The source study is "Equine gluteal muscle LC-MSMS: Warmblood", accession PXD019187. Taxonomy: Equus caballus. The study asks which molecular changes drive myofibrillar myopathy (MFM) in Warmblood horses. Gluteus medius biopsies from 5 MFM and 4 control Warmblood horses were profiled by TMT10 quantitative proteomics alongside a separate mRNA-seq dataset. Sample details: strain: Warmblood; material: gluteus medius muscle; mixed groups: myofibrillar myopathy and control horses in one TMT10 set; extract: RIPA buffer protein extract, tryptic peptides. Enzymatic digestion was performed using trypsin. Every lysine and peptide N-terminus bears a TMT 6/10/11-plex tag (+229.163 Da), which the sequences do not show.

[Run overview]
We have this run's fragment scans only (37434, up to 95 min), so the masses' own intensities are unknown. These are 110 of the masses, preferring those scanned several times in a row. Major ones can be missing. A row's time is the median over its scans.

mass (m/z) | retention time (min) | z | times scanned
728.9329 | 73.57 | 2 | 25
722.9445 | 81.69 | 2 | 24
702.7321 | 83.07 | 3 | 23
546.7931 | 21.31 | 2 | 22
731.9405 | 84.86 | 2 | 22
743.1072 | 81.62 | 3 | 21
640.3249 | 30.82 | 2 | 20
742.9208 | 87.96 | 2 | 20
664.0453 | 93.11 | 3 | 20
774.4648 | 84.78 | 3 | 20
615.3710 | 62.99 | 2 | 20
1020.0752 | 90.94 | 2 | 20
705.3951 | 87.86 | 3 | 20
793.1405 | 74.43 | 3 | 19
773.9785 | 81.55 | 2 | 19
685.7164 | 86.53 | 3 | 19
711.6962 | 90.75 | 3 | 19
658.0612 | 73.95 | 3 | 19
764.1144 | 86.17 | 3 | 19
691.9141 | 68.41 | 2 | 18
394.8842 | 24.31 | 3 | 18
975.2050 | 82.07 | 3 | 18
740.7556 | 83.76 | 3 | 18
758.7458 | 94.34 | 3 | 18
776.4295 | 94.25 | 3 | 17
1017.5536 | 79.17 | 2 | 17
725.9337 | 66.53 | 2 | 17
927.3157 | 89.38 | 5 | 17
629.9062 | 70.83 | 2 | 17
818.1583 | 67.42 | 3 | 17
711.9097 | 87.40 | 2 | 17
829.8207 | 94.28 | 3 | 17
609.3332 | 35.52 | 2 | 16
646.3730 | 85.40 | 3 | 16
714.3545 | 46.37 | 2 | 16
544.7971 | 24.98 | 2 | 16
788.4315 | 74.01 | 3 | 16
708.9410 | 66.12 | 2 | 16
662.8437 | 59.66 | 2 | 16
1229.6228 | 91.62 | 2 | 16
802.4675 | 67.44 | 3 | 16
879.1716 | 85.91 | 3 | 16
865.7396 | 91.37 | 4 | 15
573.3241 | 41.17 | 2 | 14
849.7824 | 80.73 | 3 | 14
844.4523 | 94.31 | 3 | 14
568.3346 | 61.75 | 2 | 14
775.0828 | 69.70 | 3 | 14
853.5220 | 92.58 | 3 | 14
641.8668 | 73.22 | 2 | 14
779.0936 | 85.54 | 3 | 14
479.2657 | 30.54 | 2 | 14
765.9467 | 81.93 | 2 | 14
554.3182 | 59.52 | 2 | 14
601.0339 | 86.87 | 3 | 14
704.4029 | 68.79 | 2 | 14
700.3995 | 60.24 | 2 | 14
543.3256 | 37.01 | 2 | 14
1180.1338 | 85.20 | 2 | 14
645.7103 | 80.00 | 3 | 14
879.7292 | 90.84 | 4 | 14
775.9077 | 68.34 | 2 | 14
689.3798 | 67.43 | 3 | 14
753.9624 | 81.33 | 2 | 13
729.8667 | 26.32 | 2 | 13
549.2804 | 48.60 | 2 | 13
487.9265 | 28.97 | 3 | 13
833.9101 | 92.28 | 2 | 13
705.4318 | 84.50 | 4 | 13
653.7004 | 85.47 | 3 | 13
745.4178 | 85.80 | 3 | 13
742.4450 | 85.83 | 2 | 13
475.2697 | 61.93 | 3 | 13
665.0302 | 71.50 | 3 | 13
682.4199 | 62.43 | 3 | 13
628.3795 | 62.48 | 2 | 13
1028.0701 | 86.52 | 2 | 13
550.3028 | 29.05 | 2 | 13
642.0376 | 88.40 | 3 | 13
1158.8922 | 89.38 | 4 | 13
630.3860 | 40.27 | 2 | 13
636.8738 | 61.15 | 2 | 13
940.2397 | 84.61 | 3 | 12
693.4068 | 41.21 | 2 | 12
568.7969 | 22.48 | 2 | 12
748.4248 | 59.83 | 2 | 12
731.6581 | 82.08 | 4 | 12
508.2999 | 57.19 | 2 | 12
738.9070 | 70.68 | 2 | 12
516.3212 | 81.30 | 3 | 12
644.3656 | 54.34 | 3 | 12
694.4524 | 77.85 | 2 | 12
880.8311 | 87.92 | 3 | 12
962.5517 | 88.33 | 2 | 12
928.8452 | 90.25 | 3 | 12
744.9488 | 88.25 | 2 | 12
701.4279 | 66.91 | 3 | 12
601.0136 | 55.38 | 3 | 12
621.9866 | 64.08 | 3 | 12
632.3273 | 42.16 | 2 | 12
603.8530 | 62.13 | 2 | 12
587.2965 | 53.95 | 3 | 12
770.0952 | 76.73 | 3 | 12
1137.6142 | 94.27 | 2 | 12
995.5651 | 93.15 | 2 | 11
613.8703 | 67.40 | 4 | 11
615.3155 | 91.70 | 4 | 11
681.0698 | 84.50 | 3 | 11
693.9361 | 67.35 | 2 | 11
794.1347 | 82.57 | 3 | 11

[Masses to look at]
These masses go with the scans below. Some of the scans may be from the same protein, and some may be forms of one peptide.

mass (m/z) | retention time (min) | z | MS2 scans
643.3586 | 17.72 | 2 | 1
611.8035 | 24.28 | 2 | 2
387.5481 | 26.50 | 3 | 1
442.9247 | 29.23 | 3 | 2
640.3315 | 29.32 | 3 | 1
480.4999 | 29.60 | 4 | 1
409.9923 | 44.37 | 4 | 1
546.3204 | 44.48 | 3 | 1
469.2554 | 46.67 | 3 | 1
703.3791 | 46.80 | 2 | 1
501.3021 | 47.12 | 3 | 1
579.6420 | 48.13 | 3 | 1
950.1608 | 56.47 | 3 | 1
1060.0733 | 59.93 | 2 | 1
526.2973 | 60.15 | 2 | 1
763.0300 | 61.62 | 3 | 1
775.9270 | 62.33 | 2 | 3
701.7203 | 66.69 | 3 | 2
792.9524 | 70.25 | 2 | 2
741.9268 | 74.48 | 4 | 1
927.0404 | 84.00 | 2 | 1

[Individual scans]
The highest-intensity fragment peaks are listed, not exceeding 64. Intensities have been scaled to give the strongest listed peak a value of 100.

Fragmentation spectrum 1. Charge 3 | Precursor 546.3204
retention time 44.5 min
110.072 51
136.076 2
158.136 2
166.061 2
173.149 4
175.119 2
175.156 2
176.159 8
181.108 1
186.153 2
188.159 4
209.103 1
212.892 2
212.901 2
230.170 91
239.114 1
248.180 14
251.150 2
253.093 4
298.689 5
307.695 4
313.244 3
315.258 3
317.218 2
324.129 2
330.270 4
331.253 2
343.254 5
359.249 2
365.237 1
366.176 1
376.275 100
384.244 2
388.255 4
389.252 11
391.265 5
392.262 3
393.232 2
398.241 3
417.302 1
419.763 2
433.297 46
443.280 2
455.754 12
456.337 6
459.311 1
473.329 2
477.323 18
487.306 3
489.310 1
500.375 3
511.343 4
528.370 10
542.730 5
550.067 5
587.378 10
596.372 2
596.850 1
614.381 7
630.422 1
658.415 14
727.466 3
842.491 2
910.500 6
Matched peaks: 376.275 -> y1; 477.323 -> y2; 614.381 -> y3; 307.695 -> y3^2; 727.466 -> y4; 842.491 -> y5; 343.254 -> b1; 456.337 -> b2; 587.378 -> b3; 658.415 -> b4; 398.241 -> b5^2; 910.500 -> b6; 455.754 -> b6^2; 359.249 -> y1-17; 459.311 -> y2-18; 596.372 -> y3-18; 298.689 -> y3-18^2; 315.258 -> a1; 630.422 -> a4; 181.108 -> internal AH-28; 209.103 -> internal AH; 239.114 -> internal HT; 251.150 -> internal IH; 253.093 -> internal HD; 324.129 -> internal AHD; 366.176 -> internal HDI; 110.072 -> imm. H; 230.170 -> intact tag
ID: ILMAHDIHTK - 0.99
Source protein: N-acetyltaurine hydrolase (PTER, A0A3Q2GT70)

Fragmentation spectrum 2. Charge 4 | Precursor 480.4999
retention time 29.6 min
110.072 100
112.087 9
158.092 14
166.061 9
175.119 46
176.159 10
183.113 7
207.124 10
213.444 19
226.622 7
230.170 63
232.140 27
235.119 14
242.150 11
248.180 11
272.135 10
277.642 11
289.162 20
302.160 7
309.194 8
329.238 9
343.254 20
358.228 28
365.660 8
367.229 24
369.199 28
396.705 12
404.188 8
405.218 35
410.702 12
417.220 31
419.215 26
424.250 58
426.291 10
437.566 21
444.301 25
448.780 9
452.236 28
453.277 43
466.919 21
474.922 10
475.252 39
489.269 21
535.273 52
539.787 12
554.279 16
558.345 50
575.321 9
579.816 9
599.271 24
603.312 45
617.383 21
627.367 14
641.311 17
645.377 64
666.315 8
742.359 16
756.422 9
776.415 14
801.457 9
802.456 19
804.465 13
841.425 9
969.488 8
Matched peaks: 175.119 -> y1; 289.162 -> y2; 417.220 -> y3; 554.279 -> y4; 277.642 -> y4^2; 641.311 -> y5; 742.359 -> y6; 841.425 -> y7; 969.488 -> y8; 358.228 -> b1; 489.269 -> b2; 603.312 -> b3; 419.215 -> b5^2; 539.787 -> b7^2; 158.092 -> y1-17; 272.135 -> y2-17; 410.702 -> b5-17^2; 575.321 -> a3; 110.072 -> imm. H; 112.087 -> imm. R-17; 230.170 -> intact tag
ID: QMNPHIQVTSHQNR - 0.99
Source protein: Ubiquitin-like modifier-activating enzyme 1 (UBA1, A0A9L0SGW6)

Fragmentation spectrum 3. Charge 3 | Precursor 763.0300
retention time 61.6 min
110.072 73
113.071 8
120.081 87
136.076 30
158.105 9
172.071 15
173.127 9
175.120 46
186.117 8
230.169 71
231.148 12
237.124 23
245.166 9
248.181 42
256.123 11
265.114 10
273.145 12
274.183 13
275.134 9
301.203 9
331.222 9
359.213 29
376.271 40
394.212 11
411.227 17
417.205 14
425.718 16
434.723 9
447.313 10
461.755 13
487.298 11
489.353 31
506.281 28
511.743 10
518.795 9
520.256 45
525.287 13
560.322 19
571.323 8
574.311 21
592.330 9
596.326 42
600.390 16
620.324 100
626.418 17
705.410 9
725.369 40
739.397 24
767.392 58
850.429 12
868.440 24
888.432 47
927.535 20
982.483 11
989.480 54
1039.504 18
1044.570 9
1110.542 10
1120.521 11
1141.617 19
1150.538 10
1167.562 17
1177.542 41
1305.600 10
Matched peaks: 175.120 -> y1; 525.287 -> y4; 596.326 -> y5; 725.369 -> y6; 888.432 -> y7; 989.480 -> y8; 1120.521 -> y9; 1177.542 -> y10; 1305.600 -> y12; 359.213 -> b1; 506.281 -> b2; 620.324 -> b3; 767.392 -> b4; 868.440 -> b5; 982.483 -> b6; 1039.504 -> b7; 1110.542 -> b8; 1167.562 -> b9; 850.429 -> b5-18; 1150.538 -> b9-17; 592.330 -> a3; 739.397 -> a4; 172.071 -> internal NG; 237.124 -> internal TY-28; 265.114 -> internal TY; 110.072 -> imm. H; 120.081 -> imm. F; 136.076 -> imm. Y; 230.169 -> intact tag
ID: EFNFTNGAGMTYEANHVR - 0.99
Source protein: Dihydrodiol dehydrogenase (DHDH, F7C081)

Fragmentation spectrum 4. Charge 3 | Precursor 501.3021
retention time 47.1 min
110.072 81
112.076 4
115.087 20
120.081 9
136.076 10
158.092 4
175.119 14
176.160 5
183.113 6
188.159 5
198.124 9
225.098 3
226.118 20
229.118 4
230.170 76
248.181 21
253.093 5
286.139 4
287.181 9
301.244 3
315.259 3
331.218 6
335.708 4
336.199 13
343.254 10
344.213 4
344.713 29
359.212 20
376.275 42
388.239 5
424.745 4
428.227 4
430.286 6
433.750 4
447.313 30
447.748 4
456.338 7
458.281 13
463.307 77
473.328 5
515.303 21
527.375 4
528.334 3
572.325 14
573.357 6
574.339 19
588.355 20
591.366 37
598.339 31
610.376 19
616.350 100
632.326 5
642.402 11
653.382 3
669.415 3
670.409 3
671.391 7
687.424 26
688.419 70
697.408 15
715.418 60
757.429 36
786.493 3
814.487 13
Matched peaks: 376.275 -> y1; 463.307 -> y2; 591.366 -> y3; 688.419 -> y4; 344.713 -> y4^2; 359.212 -> b1; 458.281 -> b2; 515.303 -> b3; 616.350 -> b4; 715.418 -> b5; 814.487 -> b6; 573.357 -> y3-18; 574.339 -> y3-17; 287.181 -> y3-18^2; 670.409 -> y4-18; 671.391 -> y4-17; 335.708 -> y4-18^2; 336.199 -> y4-17^2; 598.339 -> b4-18; 697.408 -> b5-18; 331.218 -> a1; 430.286 -> a2; 588.355 -> a4; 687.424 -> a5; 786.493 -> a6; 198.124 -> internal PQ-28; 226.118 -> internal PQ; 230.170 -> intact tag
ID: EVGTVVPQSK - 0.99
Source protein: Junctophilin (JPH1, A0A9L0SD85)
Apparently also in the isolation window: LIADDHYAK/3 at m/z 501.96, with 447.313 -> y2; 456.338 -> b2; 527.375 -> b3; 610.376 -> y3; 642.402 -> b4; 757.429 -> b5

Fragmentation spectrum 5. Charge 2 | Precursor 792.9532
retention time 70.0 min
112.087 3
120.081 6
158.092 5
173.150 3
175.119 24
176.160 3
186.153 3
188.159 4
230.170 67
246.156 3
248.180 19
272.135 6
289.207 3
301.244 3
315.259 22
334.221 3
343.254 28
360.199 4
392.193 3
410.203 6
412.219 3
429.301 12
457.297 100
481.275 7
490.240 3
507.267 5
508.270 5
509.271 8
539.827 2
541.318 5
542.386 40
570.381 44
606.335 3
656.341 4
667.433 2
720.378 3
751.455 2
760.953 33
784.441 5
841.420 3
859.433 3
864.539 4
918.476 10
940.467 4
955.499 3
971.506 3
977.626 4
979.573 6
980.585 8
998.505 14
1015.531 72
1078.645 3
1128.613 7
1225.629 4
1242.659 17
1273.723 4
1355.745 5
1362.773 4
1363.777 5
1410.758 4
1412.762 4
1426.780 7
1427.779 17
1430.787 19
Matched peaks: 175.119 -> y1; 360.199 -> y3; 507.267 -> y4; 606.335 -> y5; 720.378 -> y6; 918.476 -> y8; 1015.531 -> y9; 508.270 -> y9^2; 1128.613 -> y10; 1242.659 -> y11; 343.254 -> b1; 457.297 -> b2; 570.381 -> b3; 667.433 -> b4; 979.573 -> b7; 1078.645 -> b8; 158.092 -> y1-17; 272.135 -> y2-17; 490.240 -> y4-17; 998.505 -> y9-17; 1225.629 -> y11-17; 315.259 -> a1; 429.301 -> a2; 542.386 -> a3; 784.441 -> prec-17^2; 410.203 -> internal PPTN; 412.219 -> internal PTNV; 509.271 -> internal PPTNV; 656.341 -> internal PPTNVF; 112.087 -> imm. R-17; 120.081 -> imm. F; 230.170 -> intact tag
ID: LNIPPTNVFANR - 0.99
Source protein: Phosphoserine phosphatase (PSPH, A0A9L0RMD7)

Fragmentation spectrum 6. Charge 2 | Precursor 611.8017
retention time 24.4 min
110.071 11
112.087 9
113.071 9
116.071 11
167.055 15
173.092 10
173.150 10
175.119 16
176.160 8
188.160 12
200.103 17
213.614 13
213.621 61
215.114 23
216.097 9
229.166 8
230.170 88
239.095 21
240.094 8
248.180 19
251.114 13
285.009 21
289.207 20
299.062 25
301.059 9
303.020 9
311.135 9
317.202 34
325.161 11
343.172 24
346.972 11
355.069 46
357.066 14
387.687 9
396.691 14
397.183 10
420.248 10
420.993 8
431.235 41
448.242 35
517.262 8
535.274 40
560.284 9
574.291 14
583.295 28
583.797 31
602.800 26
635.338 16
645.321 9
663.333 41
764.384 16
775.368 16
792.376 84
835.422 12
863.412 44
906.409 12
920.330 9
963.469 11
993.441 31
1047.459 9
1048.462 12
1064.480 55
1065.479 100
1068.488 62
Matched peaks: 431.235 -> y4; 560.284 -> y5; 775.368 -> y7; 906.409 -> y8; 317.202 -> b1; 448.242 -> b2; 535.274 -> b3; 663.333 -> b4; 792.376 -> b5; 863.412 -> b6; 574.291 -> b8^2; 215.114 -> y2-17; 343.172 -> y3-17; 517.262 -> b3-18; 645.321 -> b4-18; 289.207 -> a1; 420.248 -> a2; 635.338 -> a4; 764.384 -> a5; 835.422 -> a6; 602.800 -> prec-18^2; 112.087 -> imm. R-17; 230.170 -> intact tag
ID: SMSQEAQRG - 0.99
Source protein: Telethonin (TCAP, F6ZRJ3)

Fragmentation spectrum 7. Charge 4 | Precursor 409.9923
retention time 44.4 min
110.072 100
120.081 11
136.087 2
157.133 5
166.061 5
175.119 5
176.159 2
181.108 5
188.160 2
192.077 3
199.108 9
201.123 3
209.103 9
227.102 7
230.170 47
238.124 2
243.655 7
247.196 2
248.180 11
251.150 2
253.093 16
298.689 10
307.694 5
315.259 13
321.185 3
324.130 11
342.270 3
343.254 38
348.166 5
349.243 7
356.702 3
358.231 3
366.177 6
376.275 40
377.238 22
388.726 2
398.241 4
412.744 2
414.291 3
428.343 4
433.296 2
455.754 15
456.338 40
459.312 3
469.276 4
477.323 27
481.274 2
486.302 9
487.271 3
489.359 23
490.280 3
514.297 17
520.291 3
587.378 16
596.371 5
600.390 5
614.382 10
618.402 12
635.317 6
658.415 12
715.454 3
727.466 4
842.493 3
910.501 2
The same neutral mass as scan 1, in a different charge state and at about the same time. Recurring here: scan 1's b6, b6^2, y1, y2, y3, y3^2, y4 and y5.
Matched peaks: 376.275 -> y1; 477.323 -> y2; 614.382 -> y3; 307.694 -> y3^2; 727.466 -> y4; 842.493 -> y5; 490.280 -> y6^2; 343.254 -> b1; 456.338 -> b2; 587.378 -> b3; 658.415 -> b4; 398.241 -> b5^2; 910.501 -> b6; 455.754 -> b6^2; 459.312 -> y2-18; 596.371 -> y3-18; 298.689 -> y3-18^2; 412.744 -> y5-18^2; 481.274 -> y6-18^2; 315.259 -> a1; 428.343 -> a2; 181.108 -> internal AH-28; 209.103 -> internal AH; 251.150 -> internal IH; 253.093 -> internal HD; 324.130 -> internal AHD; 366.177 -> internal HDI; 110.072 -> imm. H; 230.170 -> intact tag
ID: ILMAHDIHTK - 0.99
Source protein: N-acetyltaurine hydrolase (PTER, A0A3Q2GT70)

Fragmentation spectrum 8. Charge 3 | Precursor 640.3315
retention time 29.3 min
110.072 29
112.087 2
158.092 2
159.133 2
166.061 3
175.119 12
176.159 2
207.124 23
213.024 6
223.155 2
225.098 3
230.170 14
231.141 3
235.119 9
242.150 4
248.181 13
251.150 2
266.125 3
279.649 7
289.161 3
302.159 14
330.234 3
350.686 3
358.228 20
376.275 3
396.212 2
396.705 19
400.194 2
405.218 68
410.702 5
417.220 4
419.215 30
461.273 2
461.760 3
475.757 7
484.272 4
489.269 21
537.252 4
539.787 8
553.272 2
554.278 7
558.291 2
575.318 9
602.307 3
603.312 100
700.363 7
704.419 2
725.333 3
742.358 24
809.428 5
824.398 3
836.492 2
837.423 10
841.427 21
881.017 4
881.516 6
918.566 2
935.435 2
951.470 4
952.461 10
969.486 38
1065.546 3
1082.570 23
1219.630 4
Same neutral mass as scan 2, at another charge and at about the same time. Recurring here: that scan's b7^2, y1, y2, y3, y4, y6, y7 and y8.
Matched peaks: 175.119 -> y1; 289.161 -> y2; 417.220 -> y3; 554.278 -> y4; 742.358 -> y6; 841.427 -> y7; 969.486 -> y8; 1082.570 -> y9; 1219.630 -> y10; 358.228 -> b1; 489.269 -> b2; 603.312 -> b3; 700.363 -> b4; 837.423 -> b5; 419.215 -> b5^2; 475.757 -> b6^2; 539.787 -> b7^2; 158.092 -> y1-17; 400.194 -> y3-17; 537.252 -> y4-17; 725.333 -> y6-17; 824.398 -> y7-17; 951.470 -> y8-18; 952.461 -> y8-17; 1065.546 -> y9-17; 410.702 -> b5-17^2; 330.234 -> a1; 461.273 -> a2; 575.318 -> a3; 809.428 -> a5; 207.124 -> internal PH-28; 223.155 -> internal HI-28; 225.098 -> internal SH; 235.119 -> internal PH; 242.150 -> internal IQ; 251.150 -> internal HI; 266.125 -> internal HQ; 110.072 -> imm. H; 112.087 -> imm. R-17; 230.170 -> intact tag
ID: QMNPHIQVTSHQNR - 0.99
Source protein: Ubiquitin-like modifier-activating enzyme 1 (UBA1, A0A9L0SGW6)

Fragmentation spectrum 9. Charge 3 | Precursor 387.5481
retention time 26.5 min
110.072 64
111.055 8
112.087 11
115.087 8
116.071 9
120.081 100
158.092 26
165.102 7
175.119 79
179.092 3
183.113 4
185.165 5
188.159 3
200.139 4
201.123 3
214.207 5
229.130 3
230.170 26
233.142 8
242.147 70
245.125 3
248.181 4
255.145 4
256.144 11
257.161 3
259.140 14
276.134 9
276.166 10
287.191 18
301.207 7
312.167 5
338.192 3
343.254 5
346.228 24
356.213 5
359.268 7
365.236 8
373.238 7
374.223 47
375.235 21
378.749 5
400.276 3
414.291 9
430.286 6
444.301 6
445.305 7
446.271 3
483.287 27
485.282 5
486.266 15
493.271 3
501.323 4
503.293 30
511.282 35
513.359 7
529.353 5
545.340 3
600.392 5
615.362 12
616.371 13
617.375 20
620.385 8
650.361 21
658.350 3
Matched peaks: 175.119 -> y1; 276.166 -> y2; 375.235 -> y3; 503.293 -> y4; 650.361 -> y5; 287.191 -> b1; 374.223 -> b2; 511.282 -> b3; 256.144 -> b3^2; 658.350 -> b4; 158.092 -> y1-17; 259.140 -> y2-17; 485.282 -> y4-18; 486.266 -> y4-17; 356.213 -> b2-18; 493.271 -> b3-18; 346.228 -> a2; 483.287 -> a3; 183.113 -> internal VT-18; 201.123 -> internal VT; 276.134 -> internal FQ; 110.072 -> imm. H; 112.087 -> imm. R-17; 120.081 -> imm. F; 230.170 -> intact tag
ID: GSHFQVTR - 0.99
Source protein: Dipeptidyl peptidase 3 (DPP3, F6TNY4)

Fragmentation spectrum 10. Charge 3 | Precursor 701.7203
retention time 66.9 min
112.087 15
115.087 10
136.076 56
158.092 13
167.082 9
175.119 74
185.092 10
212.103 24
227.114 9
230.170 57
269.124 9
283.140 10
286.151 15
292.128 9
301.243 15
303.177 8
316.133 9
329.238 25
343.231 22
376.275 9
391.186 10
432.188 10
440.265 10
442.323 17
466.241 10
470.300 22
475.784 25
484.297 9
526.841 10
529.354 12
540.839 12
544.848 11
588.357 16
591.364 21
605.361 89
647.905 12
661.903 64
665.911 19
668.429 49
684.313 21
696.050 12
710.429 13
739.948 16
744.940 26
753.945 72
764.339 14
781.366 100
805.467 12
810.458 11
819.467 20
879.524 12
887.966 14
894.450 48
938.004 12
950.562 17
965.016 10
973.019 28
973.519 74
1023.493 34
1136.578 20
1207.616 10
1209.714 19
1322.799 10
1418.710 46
Matched peaks: 175.119 -> y1; 303.177 -> y2; 466.241 -> y3; 684.313 -> y5; 781.366 -> y6; 391.186 -> y6^2; 894.450 -> y7; 1023.493 -> y8; 1136.578 -> y9; 1207.616 -> y10; 1418.710 -> y12; 887.966 -> y15^2; 329.238 -> b1; 442.323 -> b2; 529.354 -> b3; 343.231 -> b4^2; 484.297 -> b7^2; 540.839 -> b8^2; 1209.714 -> b9; 605.361 -> b9^2; 1322.799 -> b10; 661.903 -> b10^2; 710.429 -> b11^2; 753.945 -> b12^2; 819.467 -> b13^2; 158.092 -> y1-17; 286.151 -> y2-17; 764.339 -> y6-17; 668.429 -> b4-17; 879.524 -> b6-17; 440.265 -> b6-17^2; 950.562 -> b7-17; 475.784 -> b7-17^2; 744.940 -> b12-18^2; 810.458 -> b13-18^2; 301.243 -> a1; 696.050 -> prec-17^3; 167.082 -> internal PS-18; 185.092 -> internal PS; 212.103 -> internal PN; 283.140 -> internal PNA; 292.128 -> internal YQ; 316.133 -> internal PSM; 112.087 -> imm. R-17; 136.076 -> imm. Y; 230.170 -> intact tag
ID: VLSRPNALELPSMYQR - 0.99
Source protein: Prohibitin (PHB2, F6XXH8)

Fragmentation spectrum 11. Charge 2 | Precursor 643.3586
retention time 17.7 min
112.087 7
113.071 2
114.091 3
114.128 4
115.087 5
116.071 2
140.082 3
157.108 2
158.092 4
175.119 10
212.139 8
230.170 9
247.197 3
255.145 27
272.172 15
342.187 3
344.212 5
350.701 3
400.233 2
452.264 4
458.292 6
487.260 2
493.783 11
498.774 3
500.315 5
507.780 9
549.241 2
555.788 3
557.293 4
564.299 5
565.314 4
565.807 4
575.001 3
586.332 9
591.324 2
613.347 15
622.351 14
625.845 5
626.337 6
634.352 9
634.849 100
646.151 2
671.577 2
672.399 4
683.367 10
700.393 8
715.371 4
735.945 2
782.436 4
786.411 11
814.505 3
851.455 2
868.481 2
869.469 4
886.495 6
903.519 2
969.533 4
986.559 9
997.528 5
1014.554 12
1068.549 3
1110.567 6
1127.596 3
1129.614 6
Matched peaks: 175.119 -> y1; 272.172 -> y2; 400.233 -> y3; 487.260 -> y4; 586.332 -> y5; 715.371 -> y6; 786.411 -> y7; 344.212 -> b1; 500.315 -> b2; 700.393 -> b4; 350.701 -> b4^2; 886.495 -> b6; 1014.554 -> b7; 507.780 -> b7^2; 157.108 -> y1-18; 158.092 -> y1-17; 255.145 -> y2-17; 683.367 -> b4-17; 342.187 -> b4-17^2; 782.436 -> b5-17; 868.481 -> b6-18; 869.469 -> b6-17; 997.528 -> b7-17; 498.774 -> b7-18^2; 672.399 -> a4; 986.559 -> a7; 634.352 -> prec-18^2; 634.849 -> prec-17^2; 112.087 -> imm. R-17; 230.170 -> intact tag
ID: NRAEVSQPR - 0.99
Source protein: Ubiquitin-like modifier-activating enzyme 1 (UBA1, A0A9L0SGW6)

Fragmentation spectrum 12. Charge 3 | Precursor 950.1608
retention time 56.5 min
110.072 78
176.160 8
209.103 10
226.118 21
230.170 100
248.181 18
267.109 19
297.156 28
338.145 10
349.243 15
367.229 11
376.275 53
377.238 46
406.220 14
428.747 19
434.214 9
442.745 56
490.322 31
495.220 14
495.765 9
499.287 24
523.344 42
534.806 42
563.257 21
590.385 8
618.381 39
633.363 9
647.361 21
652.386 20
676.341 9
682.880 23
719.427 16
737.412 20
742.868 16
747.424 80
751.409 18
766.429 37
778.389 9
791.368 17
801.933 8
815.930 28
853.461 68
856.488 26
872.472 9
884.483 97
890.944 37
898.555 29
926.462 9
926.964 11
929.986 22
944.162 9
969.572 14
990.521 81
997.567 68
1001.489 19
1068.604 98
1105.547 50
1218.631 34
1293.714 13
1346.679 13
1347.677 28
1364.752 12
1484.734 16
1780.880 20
Matched peaks: 376.275 -> y1; 523.344 -> y2; 652.386 -> y3; 766.429 -> y4; 853.461 -> y5; 990.521 -> y6; 495.765 -> y6^2; 1105.547 -> y7; 1218.631 -> y8; 1347.677 -> y9; 1484.734 -> y10; 742.868 -> y10^2; 778.389 -> y11^2; 1780.880 -> y13; 890.944 -> y13^2; 926.462 -> y14^2; 377.238 -> b1; 490.322 -> b2; 618.381 -> b3; 747.424 -> b4; 884.483 -> b5; 442.745 -> b5^2; 997.567 -> b6; 499.287 -> b6^2; 1068.604 -> b7; 534.806 -> b7^2; 1293.714 -> b9; 647.361 -> b9^2; 1364.752 -> b10; 682.880 -> b10^2; 751.409 -> b11^2; 815.930 -> b12^2; 872.472 -> b13^2; 929.986 -> b14^2; 349.243 -> a1; 590.385 -> a3; 719.427 -> a4; 856.488 -> a5; 969.572 -> a6; 944.162 -> prec-18^3; 209.103 -> internal AH; 226.118 -> internal PQ; 267.109 -> internal EH; 297.156 -> internal APQ; 338.145 -> internal AHE; 434.214 -> internal PQAH; 495.220 -> internal HEID; 563.257 -> internal PQAHE; 676.341 -> internal PQAHEI; 110.072 -> imm. H; 230.170 -> intact tag; 926.964 -> y14^2 isotope
ID: FLQEHLAPQAHEIDHSNEFK - 0.99
Source protein: Isovaleryl-CoA dehydrogenase, mitochondrial (IVD, A0A5F5PP93)

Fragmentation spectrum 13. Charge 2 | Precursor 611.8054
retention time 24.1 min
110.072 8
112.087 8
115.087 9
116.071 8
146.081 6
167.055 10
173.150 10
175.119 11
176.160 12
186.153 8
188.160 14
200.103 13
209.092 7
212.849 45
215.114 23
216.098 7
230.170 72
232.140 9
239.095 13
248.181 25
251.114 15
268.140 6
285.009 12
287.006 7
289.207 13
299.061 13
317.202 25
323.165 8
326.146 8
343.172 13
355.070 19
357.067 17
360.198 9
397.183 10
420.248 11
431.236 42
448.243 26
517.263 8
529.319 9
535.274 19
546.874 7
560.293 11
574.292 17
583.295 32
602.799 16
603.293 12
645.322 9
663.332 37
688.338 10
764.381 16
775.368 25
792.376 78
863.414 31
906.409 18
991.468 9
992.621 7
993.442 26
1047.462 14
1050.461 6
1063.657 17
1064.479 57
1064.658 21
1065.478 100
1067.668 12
The same precursor as scan 6 and at about the same time. Recurring here: that scan's b3, b4, b5, b6, b8^2, y4, y7 and y8.
Matched peaks: 232.140 -> y2; 360.198 -> y3; 431.236 -> y4; 688.338 -> y6; 775.368 -> y7; 906.409 -> y8; 317.202 -> b1; 448.243 -> b2; 535.274 -> b3; 663.332 -> b4; 792.376 -> b5; 863.414 -> b6; 991.468 -> b7; 574.292 -> b8^2; 215.114 -> y2-17; 343.172 -> y3-17; 517.263 -> b3-18; 645.322 -> b4-18; 289.207 -> a1; 420.248 -> a2; 764.381 -> a5; 602.799 -> prec-18^2; 603.293 -> prec-17^2; 112.087 -> imm. R-17; 230.170 -> intact tag
ID: SMSQEAQRG - 0.99
Source protein: Telethonin (TCAP, F6ZRJ3)

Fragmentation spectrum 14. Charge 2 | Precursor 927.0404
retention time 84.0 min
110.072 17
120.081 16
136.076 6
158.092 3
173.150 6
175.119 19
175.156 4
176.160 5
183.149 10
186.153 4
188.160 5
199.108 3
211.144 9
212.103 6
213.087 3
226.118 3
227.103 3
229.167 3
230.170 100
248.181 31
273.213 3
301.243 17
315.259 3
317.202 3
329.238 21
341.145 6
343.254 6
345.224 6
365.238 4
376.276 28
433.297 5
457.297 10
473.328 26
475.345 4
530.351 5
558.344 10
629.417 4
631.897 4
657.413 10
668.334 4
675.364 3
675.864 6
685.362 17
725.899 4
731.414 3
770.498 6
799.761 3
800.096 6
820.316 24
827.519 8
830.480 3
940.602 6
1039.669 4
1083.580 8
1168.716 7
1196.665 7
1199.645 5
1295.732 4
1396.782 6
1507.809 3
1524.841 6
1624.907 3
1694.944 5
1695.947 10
Matched peaks: 175.119 -> y1; 345.224 -> y3; 685.362 -> y6; 1083.580 -> y10; 1196.665 -> y11; 1295.732 -> y12; 1396.782 -> y13; 1524.841 -> y14; 329.238 -> b1; 457.297 -> b2; 558.344 -> b3; 657.413 -> b4; 770.498 -> b5; 827.519 -> b6; 940.602 -> b7; 1039.669 -> b8; 1168.716 -> b9; 158.092 -> y1-17; 668.334 -> y6-17; 1507.809 -> y14-17; 301.243 -> a1; 530.351 -> a3; 629.417 -> a4; 341.145 -> internal EPN; 230.170 -> intact tag
ID: VQTVLGLVEPNELGR - 0.99
Source protein: N-acetyltaurine hydrolase (PTER, A0A3Q2GT70)

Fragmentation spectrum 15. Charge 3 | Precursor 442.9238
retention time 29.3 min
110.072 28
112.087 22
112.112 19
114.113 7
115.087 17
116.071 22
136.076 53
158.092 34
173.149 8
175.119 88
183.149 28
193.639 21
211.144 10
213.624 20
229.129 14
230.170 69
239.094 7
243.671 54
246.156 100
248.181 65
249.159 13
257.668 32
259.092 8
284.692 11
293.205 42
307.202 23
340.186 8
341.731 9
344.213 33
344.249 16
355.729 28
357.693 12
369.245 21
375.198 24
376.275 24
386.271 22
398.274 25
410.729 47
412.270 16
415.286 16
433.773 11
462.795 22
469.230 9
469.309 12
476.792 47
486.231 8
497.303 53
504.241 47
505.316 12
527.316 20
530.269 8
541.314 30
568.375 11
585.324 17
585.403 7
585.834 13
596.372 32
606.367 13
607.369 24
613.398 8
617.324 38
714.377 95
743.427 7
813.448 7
Matched peaks: 175.119 -> y1; 246.156 -> y2; 375.198 -> y3; 504.241 -> y4; 617.324 -> y5; 714.377 -> y6; 357.693 -> y6^2; 813.448 -> y7; 386.271 -> b1; 193.639 -> b1^2; 257.668 -> b2^2; 613.398 -> b3; 307.202 -> b3^2; 355.729 -> b4^2; 412.270 -> b5^2; 476.792 -> b6^2; 541.314 -> b7^2; 158.092 -> y1-17; 229.129 -> y2-17; 486.231 -> y4-18; 497.303 -> b2-17; 596.372 -> b3-17; 585.403 -> a3; 183.149 -> internal PI-28; 211.144 -> internal PI; 259.092 -> internal EE; 340.186 -> internal PIE; 469.230 -> internal PIEE; 112.087 -> imm. R-17; 230.170 -> intact tag
ID: RQVPIEEAR - 0.99
Source protein: small monomeric GTPase (RALB, A0A9L0TDR8)

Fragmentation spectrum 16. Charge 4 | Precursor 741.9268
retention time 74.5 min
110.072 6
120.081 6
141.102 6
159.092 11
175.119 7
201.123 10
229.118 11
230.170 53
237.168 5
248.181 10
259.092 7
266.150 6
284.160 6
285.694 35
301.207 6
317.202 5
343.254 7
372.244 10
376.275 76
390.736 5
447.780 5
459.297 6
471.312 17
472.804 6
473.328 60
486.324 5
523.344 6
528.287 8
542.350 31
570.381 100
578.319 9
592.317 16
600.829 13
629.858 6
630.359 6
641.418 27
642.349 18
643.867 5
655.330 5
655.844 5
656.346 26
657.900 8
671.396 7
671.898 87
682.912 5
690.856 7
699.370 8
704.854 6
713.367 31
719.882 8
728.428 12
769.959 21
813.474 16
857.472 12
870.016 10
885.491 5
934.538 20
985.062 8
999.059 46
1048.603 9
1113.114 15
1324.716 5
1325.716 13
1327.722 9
Matched peaks: 376.275 -> y1; 473.328 -> y2; 237.168 -> y2^2; 570.381 -> y3; 285.694 -> y3^2; 641.418 -> y4; 301.207 -> b1; 372.244 -> b2; 471.312 -> b3; 542.350 -> b4; 728.428 -> b5; 857.472 -> b6; 671.898 -> b9^2; 769.959 -> b11^2; 813.474 -> b12^2; 870.016 -> b13^2; 934.538 -> b14^2; 999.059 -> b15^2; 1113.114 -> b17^2; 201.123 -> internal SI; 229.118 -> internal EV; 259.092 -> internal EE; 266.150 -> internal APP; 284.160 -> internal PVS; 486.324 -> internal AGK; 655.330 -> internal PVSIEE; 159.092 -> imm. W; 230.170 -> intact tag
ID: AAVAWEAGKPVSIEEVEVAPPK - 0.99
Source protein: Alcohol dehydrogenase class-3 (ADH5, P19854)

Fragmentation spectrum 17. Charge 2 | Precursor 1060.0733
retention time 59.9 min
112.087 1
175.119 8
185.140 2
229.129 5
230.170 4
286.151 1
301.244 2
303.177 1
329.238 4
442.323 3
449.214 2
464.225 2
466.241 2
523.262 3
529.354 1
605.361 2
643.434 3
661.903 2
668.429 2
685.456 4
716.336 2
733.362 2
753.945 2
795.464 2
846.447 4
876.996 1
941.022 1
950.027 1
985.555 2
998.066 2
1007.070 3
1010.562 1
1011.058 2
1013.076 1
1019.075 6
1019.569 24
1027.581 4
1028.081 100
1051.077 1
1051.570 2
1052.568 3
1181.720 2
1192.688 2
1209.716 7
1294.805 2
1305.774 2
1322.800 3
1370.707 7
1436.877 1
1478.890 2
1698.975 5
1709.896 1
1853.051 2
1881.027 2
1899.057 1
Relative to scan 10, this peptide measures about 15.99 Da heavier. Recurring here: scan 10's b9, b9^2, b10, b10^2, b12^2, y1, y2 and y3.
Matched peaks: 175.119 -> y1; 303.177 -> y2; 466.241 -> y3; 329.238 -> b1; 442.323 -> b2; 529.354 -> b3; 685.456 -> b4; 1209.716 -> b9; 605.361 -> b9^2; 1322.800 -> b10; 661.903 -> b10^2; 753.945 -> b12^2; 286.151 -> y2-17; 449.214 -> y3-17; 733.362 -> y6-64; 846.447 -> y7-64; 1370.707 -> y12-64; 668.429 -> b4-17; 1192.688 -> b9-17; 1305.774 -> b10-17; 1881.027 -> b15-64; 301.244 -> a1; 1181.720 -> a9; 1294.805 -> a10; 1028.081 -> prec-64^2; 1051.077 -> prec-18^2; 1051.570 -> prec-17^2; 112.087 -> imm. R-17; 230.170 -> intact tag
ID: VLSRPNALELPSM(+15.99)YQR - 0.99
Source protein: Prohibitin (PHB2, F6XXH8)

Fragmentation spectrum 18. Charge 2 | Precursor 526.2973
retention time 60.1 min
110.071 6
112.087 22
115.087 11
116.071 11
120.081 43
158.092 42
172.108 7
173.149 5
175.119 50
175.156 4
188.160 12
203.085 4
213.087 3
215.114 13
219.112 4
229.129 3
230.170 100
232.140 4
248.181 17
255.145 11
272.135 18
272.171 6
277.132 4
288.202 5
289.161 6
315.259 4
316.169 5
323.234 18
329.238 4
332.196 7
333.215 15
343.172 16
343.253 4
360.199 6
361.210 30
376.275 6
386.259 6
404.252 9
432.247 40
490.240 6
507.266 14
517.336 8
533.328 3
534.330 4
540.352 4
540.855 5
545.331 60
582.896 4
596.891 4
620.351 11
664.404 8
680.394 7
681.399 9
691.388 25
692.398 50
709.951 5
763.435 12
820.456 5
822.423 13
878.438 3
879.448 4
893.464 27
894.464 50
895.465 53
Matched peaks: 175.119 -> y1; 232.140 -> y2; 289.161 -> y3; 360.199 -> y4; 507.266 -> y5; 620.351 -> y6; 691.388 -> y7; 361.210 -> b1; 432.247 -> b2; 545.331 -> b3; 692.398 -> b4; 763.435 -> b5; 820.456 -> b6; 158.092 -> y1-17; 215.114 -> y2-17; 272.135 -> y3-17; 343.172 -> y4-17; 490.240 -> y5-17; 333.215 -> a1; 404.252 -> a2; 517.336 -> a3; 664.404 -> a4; 219.112 -> internal FA; 332.196 -> internal ALF; 112.087 -> imm. R-17; 120.081 -> imm. F; 230.170 -> intact tag
ID: MALFAGGR - 0.99
Source protein: Transmembrane p24 trafficking protein 4 (TMED4, F6YWV8)

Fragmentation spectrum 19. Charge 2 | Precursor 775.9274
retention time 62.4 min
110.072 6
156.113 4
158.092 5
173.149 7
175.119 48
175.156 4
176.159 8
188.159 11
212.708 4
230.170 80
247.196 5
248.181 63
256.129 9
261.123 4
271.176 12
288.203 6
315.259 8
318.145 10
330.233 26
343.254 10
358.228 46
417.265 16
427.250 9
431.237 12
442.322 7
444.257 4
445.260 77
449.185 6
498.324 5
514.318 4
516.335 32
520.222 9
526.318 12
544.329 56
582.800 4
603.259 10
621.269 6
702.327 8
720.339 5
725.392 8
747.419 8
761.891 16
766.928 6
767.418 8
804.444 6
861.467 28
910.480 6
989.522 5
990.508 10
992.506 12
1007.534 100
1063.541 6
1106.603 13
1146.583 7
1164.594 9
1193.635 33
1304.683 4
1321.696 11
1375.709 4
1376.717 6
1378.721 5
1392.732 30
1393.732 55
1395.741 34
Matched peaks: 175.119 -> y1; 288.203 -> y2; 747.419 -> y7; 910.480 -> y8; 1007.534 -> y9; 1106.603 -> y10; 1193.635 -> y11; 358.228 -> b1; 445.260 -> b2; 544.329 -> b3; 804.444 -> b5; 861.467 -> b6; 992.506 -> b7; 1063.541 -> b8; 1164.594 -> b9; 158.092 -> y1-17; 271.176 -> y2-17; 989.522 -> y9-18; 990.508 -> y9-17; 427.250 -> b2-18; 526.318 -> b3-18; 1146.583 -> b9-18; 330.233 -> a1; 417.265 -> a2; 516.335 -> a3; 766.928 -> prec-18^2; 767.418 -> prec-17^2; 261.123 -> internal PY; 318.145 -> internal PYG; 449.185 -> internal PYGM; 520.222 -> internal PYGMA; 621.269 -> internal PYGMAT; 230.170 -> intact tag
ID: QSVPYGMATVIR - 0.99
Source protein: Junctophilin (JPH1, A0A9L0SD85)

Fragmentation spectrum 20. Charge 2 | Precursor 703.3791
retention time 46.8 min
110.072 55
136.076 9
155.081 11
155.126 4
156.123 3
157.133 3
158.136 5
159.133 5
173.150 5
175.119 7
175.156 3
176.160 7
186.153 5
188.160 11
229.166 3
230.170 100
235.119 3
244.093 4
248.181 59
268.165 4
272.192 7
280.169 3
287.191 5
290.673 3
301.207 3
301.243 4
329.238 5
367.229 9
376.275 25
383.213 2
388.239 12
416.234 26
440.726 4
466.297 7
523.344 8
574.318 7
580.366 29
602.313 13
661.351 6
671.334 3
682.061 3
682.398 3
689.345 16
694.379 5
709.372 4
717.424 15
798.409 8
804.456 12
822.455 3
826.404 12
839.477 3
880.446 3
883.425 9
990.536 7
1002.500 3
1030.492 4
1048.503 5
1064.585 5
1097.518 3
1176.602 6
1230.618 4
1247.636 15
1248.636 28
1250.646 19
Matched peaks: 376.275 -> y1; 523.344 -> y2; 580.366 -> y3; 717.424 -> y4; 804.456 -> y5; 990.536 -> y6; 287.191 -> b1; 416.234 -> b2; 602.313 -> b3; 689.345 -> b4; 826.404 -> b5; 883.425 -> b6; 1030.492 -> b7; 671.334 -> b4-18; 388.239 -> a2; 574.318 -> a3; 661.351 -> a4; 798.409 -> a5; 1002.500 -> a7; 694.379 -> prec-18^2; 110.072 -> imm. H; 230.170 -> intact tag
ID: GEWSHGFK - 0.99
Source protein: Junctophilin (JPH1, A0A9L0SD85)

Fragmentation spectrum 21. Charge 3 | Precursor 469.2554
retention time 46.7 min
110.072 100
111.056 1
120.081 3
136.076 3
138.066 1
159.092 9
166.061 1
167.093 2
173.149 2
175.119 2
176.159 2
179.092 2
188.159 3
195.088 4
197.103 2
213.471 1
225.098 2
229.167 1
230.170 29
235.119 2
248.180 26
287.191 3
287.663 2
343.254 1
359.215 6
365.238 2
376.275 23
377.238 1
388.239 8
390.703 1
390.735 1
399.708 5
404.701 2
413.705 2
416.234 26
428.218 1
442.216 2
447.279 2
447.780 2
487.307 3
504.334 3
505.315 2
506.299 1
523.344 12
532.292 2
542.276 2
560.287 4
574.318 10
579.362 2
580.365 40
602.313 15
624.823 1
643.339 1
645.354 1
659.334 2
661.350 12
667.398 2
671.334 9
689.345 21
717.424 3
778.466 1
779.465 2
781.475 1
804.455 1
The same neutral mass as scan 20, at another charge and at about the same time. Shared peaks include that scan's b2, b3, b4, y1, y2, y3, y4 and y5.
Matched peaks: 376.275 -> y1; 523.344 -> y2; 580.365 -> y3; 717.424 -> y4; 359.215 -> y4^2; 804.455 -> y5; 560.287 -> y7^2; 287.191 -> b1; 416.234 -> b2; 602.313 -> b3; 689.345 -> b4; 413.705 -> b5^2; 442.216 -> b6^2; 671.334 -> b4-18; 404.701 -> b5-18^2; 388.239 -> a2; 574.318 -> a3; 661.350 -> a4; 167.093 -> internal HG-28; 195.088 -> internal HG; 197.103 -> internal SH-28; 225.098 -> internal SH; 110.072 -> imm. H; 120.081 -> imm. F; 159.092 -> imm. W; 230.170 -> intact tag
ID: GEWSHGFK - 0.99
Source protein: Junctophilin (JPH1, A0A9L0SD85)

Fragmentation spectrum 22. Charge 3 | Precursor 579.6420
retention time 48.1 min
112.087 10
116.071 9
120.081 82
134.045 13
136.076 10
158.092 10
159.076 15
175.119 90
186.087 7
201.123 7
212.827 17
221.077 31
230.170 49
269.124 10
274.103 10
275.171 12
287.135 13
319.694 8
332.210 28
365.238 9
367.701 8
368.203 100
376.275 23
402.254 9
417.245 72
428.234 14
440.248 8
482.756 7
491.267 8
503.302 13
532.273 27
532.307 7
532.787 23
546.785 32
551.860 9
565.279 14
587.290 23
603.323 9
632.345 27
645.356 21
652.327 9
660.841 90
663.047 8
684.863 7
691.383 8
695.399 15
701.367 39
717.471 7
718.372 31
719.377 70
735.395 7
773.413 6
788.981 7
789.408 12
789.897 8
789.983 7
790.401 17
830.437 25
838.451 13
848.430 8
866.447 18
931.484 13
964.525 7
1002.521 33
Matched peaks: 175.119 -> y1; 417.245 -> y3; 532.273 -> y4; 645.356 -> y5; 773.413 -> y6; 830.437 -> y7; 931.484 -> y8; 1002.521 -> y9; 275.171 -> b2^2; 735.395 -> b4; 368.203 -> b4^2; 482.756 -> b7^2; 546.785 -> b8^2; 603.323 -> b9^2; 660.841 -> b10^2; 158.092 -> y1-17; 287.135 -> y2-17; 532.307 -> b2-17; 718.372 -> b4-17; 789.408 -> b5-17; 652.327 -> b10-17^2; 365.238 -> a1; 159.076 -> internal TG; 186.087 -> internal GQ; 112.087 -> imm. R-17; 136.076 -> imm. Y; 230.170 -> intact tag
ID: YRADATGQLDLER - 0.99
Source protein: Acyl-CoA thioesterase 6 (ACOT6, F7DUG2)

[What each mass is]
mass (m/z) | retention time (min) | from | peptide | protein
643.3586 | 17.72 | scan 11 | NRAEVSQPR | UBA1
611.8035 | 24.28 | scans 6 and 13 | SMSQEAQRG | TCAP
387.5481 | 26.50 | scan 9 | GSHFQVTR | DPP3
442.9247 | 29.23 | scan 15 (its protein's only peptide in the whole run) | RQVPIEEAR | RALB (rests on one peptide)
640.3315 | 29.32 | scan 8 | QMNPHIQVTSHQNR | UBA1
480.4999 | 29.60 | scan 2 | QMNPHIQVTSHQNR | UBA1
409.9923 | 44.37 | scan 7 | ILMAHDIHTK | PTER
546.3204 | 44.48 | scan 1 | ILMAHDIHTK | PTER
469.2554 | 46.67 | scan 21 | GEWSHGFK | JPH1
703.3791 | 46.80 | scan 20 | GEWSHGFK | JPH1
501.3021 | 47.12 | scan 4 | EVGTVVPQSK | JPH1
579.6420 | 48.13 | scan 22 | YRADATGQLDLER | ACOT6
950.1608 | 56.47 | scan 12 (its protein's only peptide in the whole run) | FLQEHLAPQAHEIDHSNEFK | IVD (rests on one peptide)
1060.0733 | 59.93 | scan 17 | VLSRPNALELPSM(+15.99)YQR | PHB2
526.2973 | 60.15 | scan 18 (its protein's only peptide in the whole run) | MALFAGGR | TMED4 (rests on one peptide)
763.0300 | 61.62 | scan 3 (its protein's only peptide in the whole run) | EFNFTNGAGMTYEANHVR | DHDH (rests on one peptide)
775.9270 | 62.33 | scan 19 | QSVPYGMATVIR | JPH1
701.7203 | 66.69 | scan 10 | VLSRPNALELPSMYQR | PHB2
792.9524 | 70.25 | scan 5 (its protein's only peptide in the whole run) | LNIPPTNVFANR | PSPH (rests on one peptide)
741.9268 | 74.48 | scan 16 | AAVAWEAGKPVSIEEVEVAPPK | ADH5
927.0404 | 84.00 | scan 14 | VQTVLGLVEPNELGR | PTER

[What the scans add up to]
- Scans 1, 7 and 14: 2 peptides of N-acetyltaurine hydrolase (PTER, A0A3Q2GT70). These scans cover residues 8-22 and 293-302 of its 349 residues.
- Scans 2, 8 and 11: 2 peptides of Ubiquitin-like modifier-activating enzyme 1 (UBA1, A0A9L0SGW6). These scans cover residues 86-94 and 498-511 of its 1018 residues.
- Scans 4, 19, 20 and 21: 3 peptides of Junctophilin (JPH1, A0A9L0SD85). These scans cover residues 84-91, 145-156 and 523-532 of its 662 residues.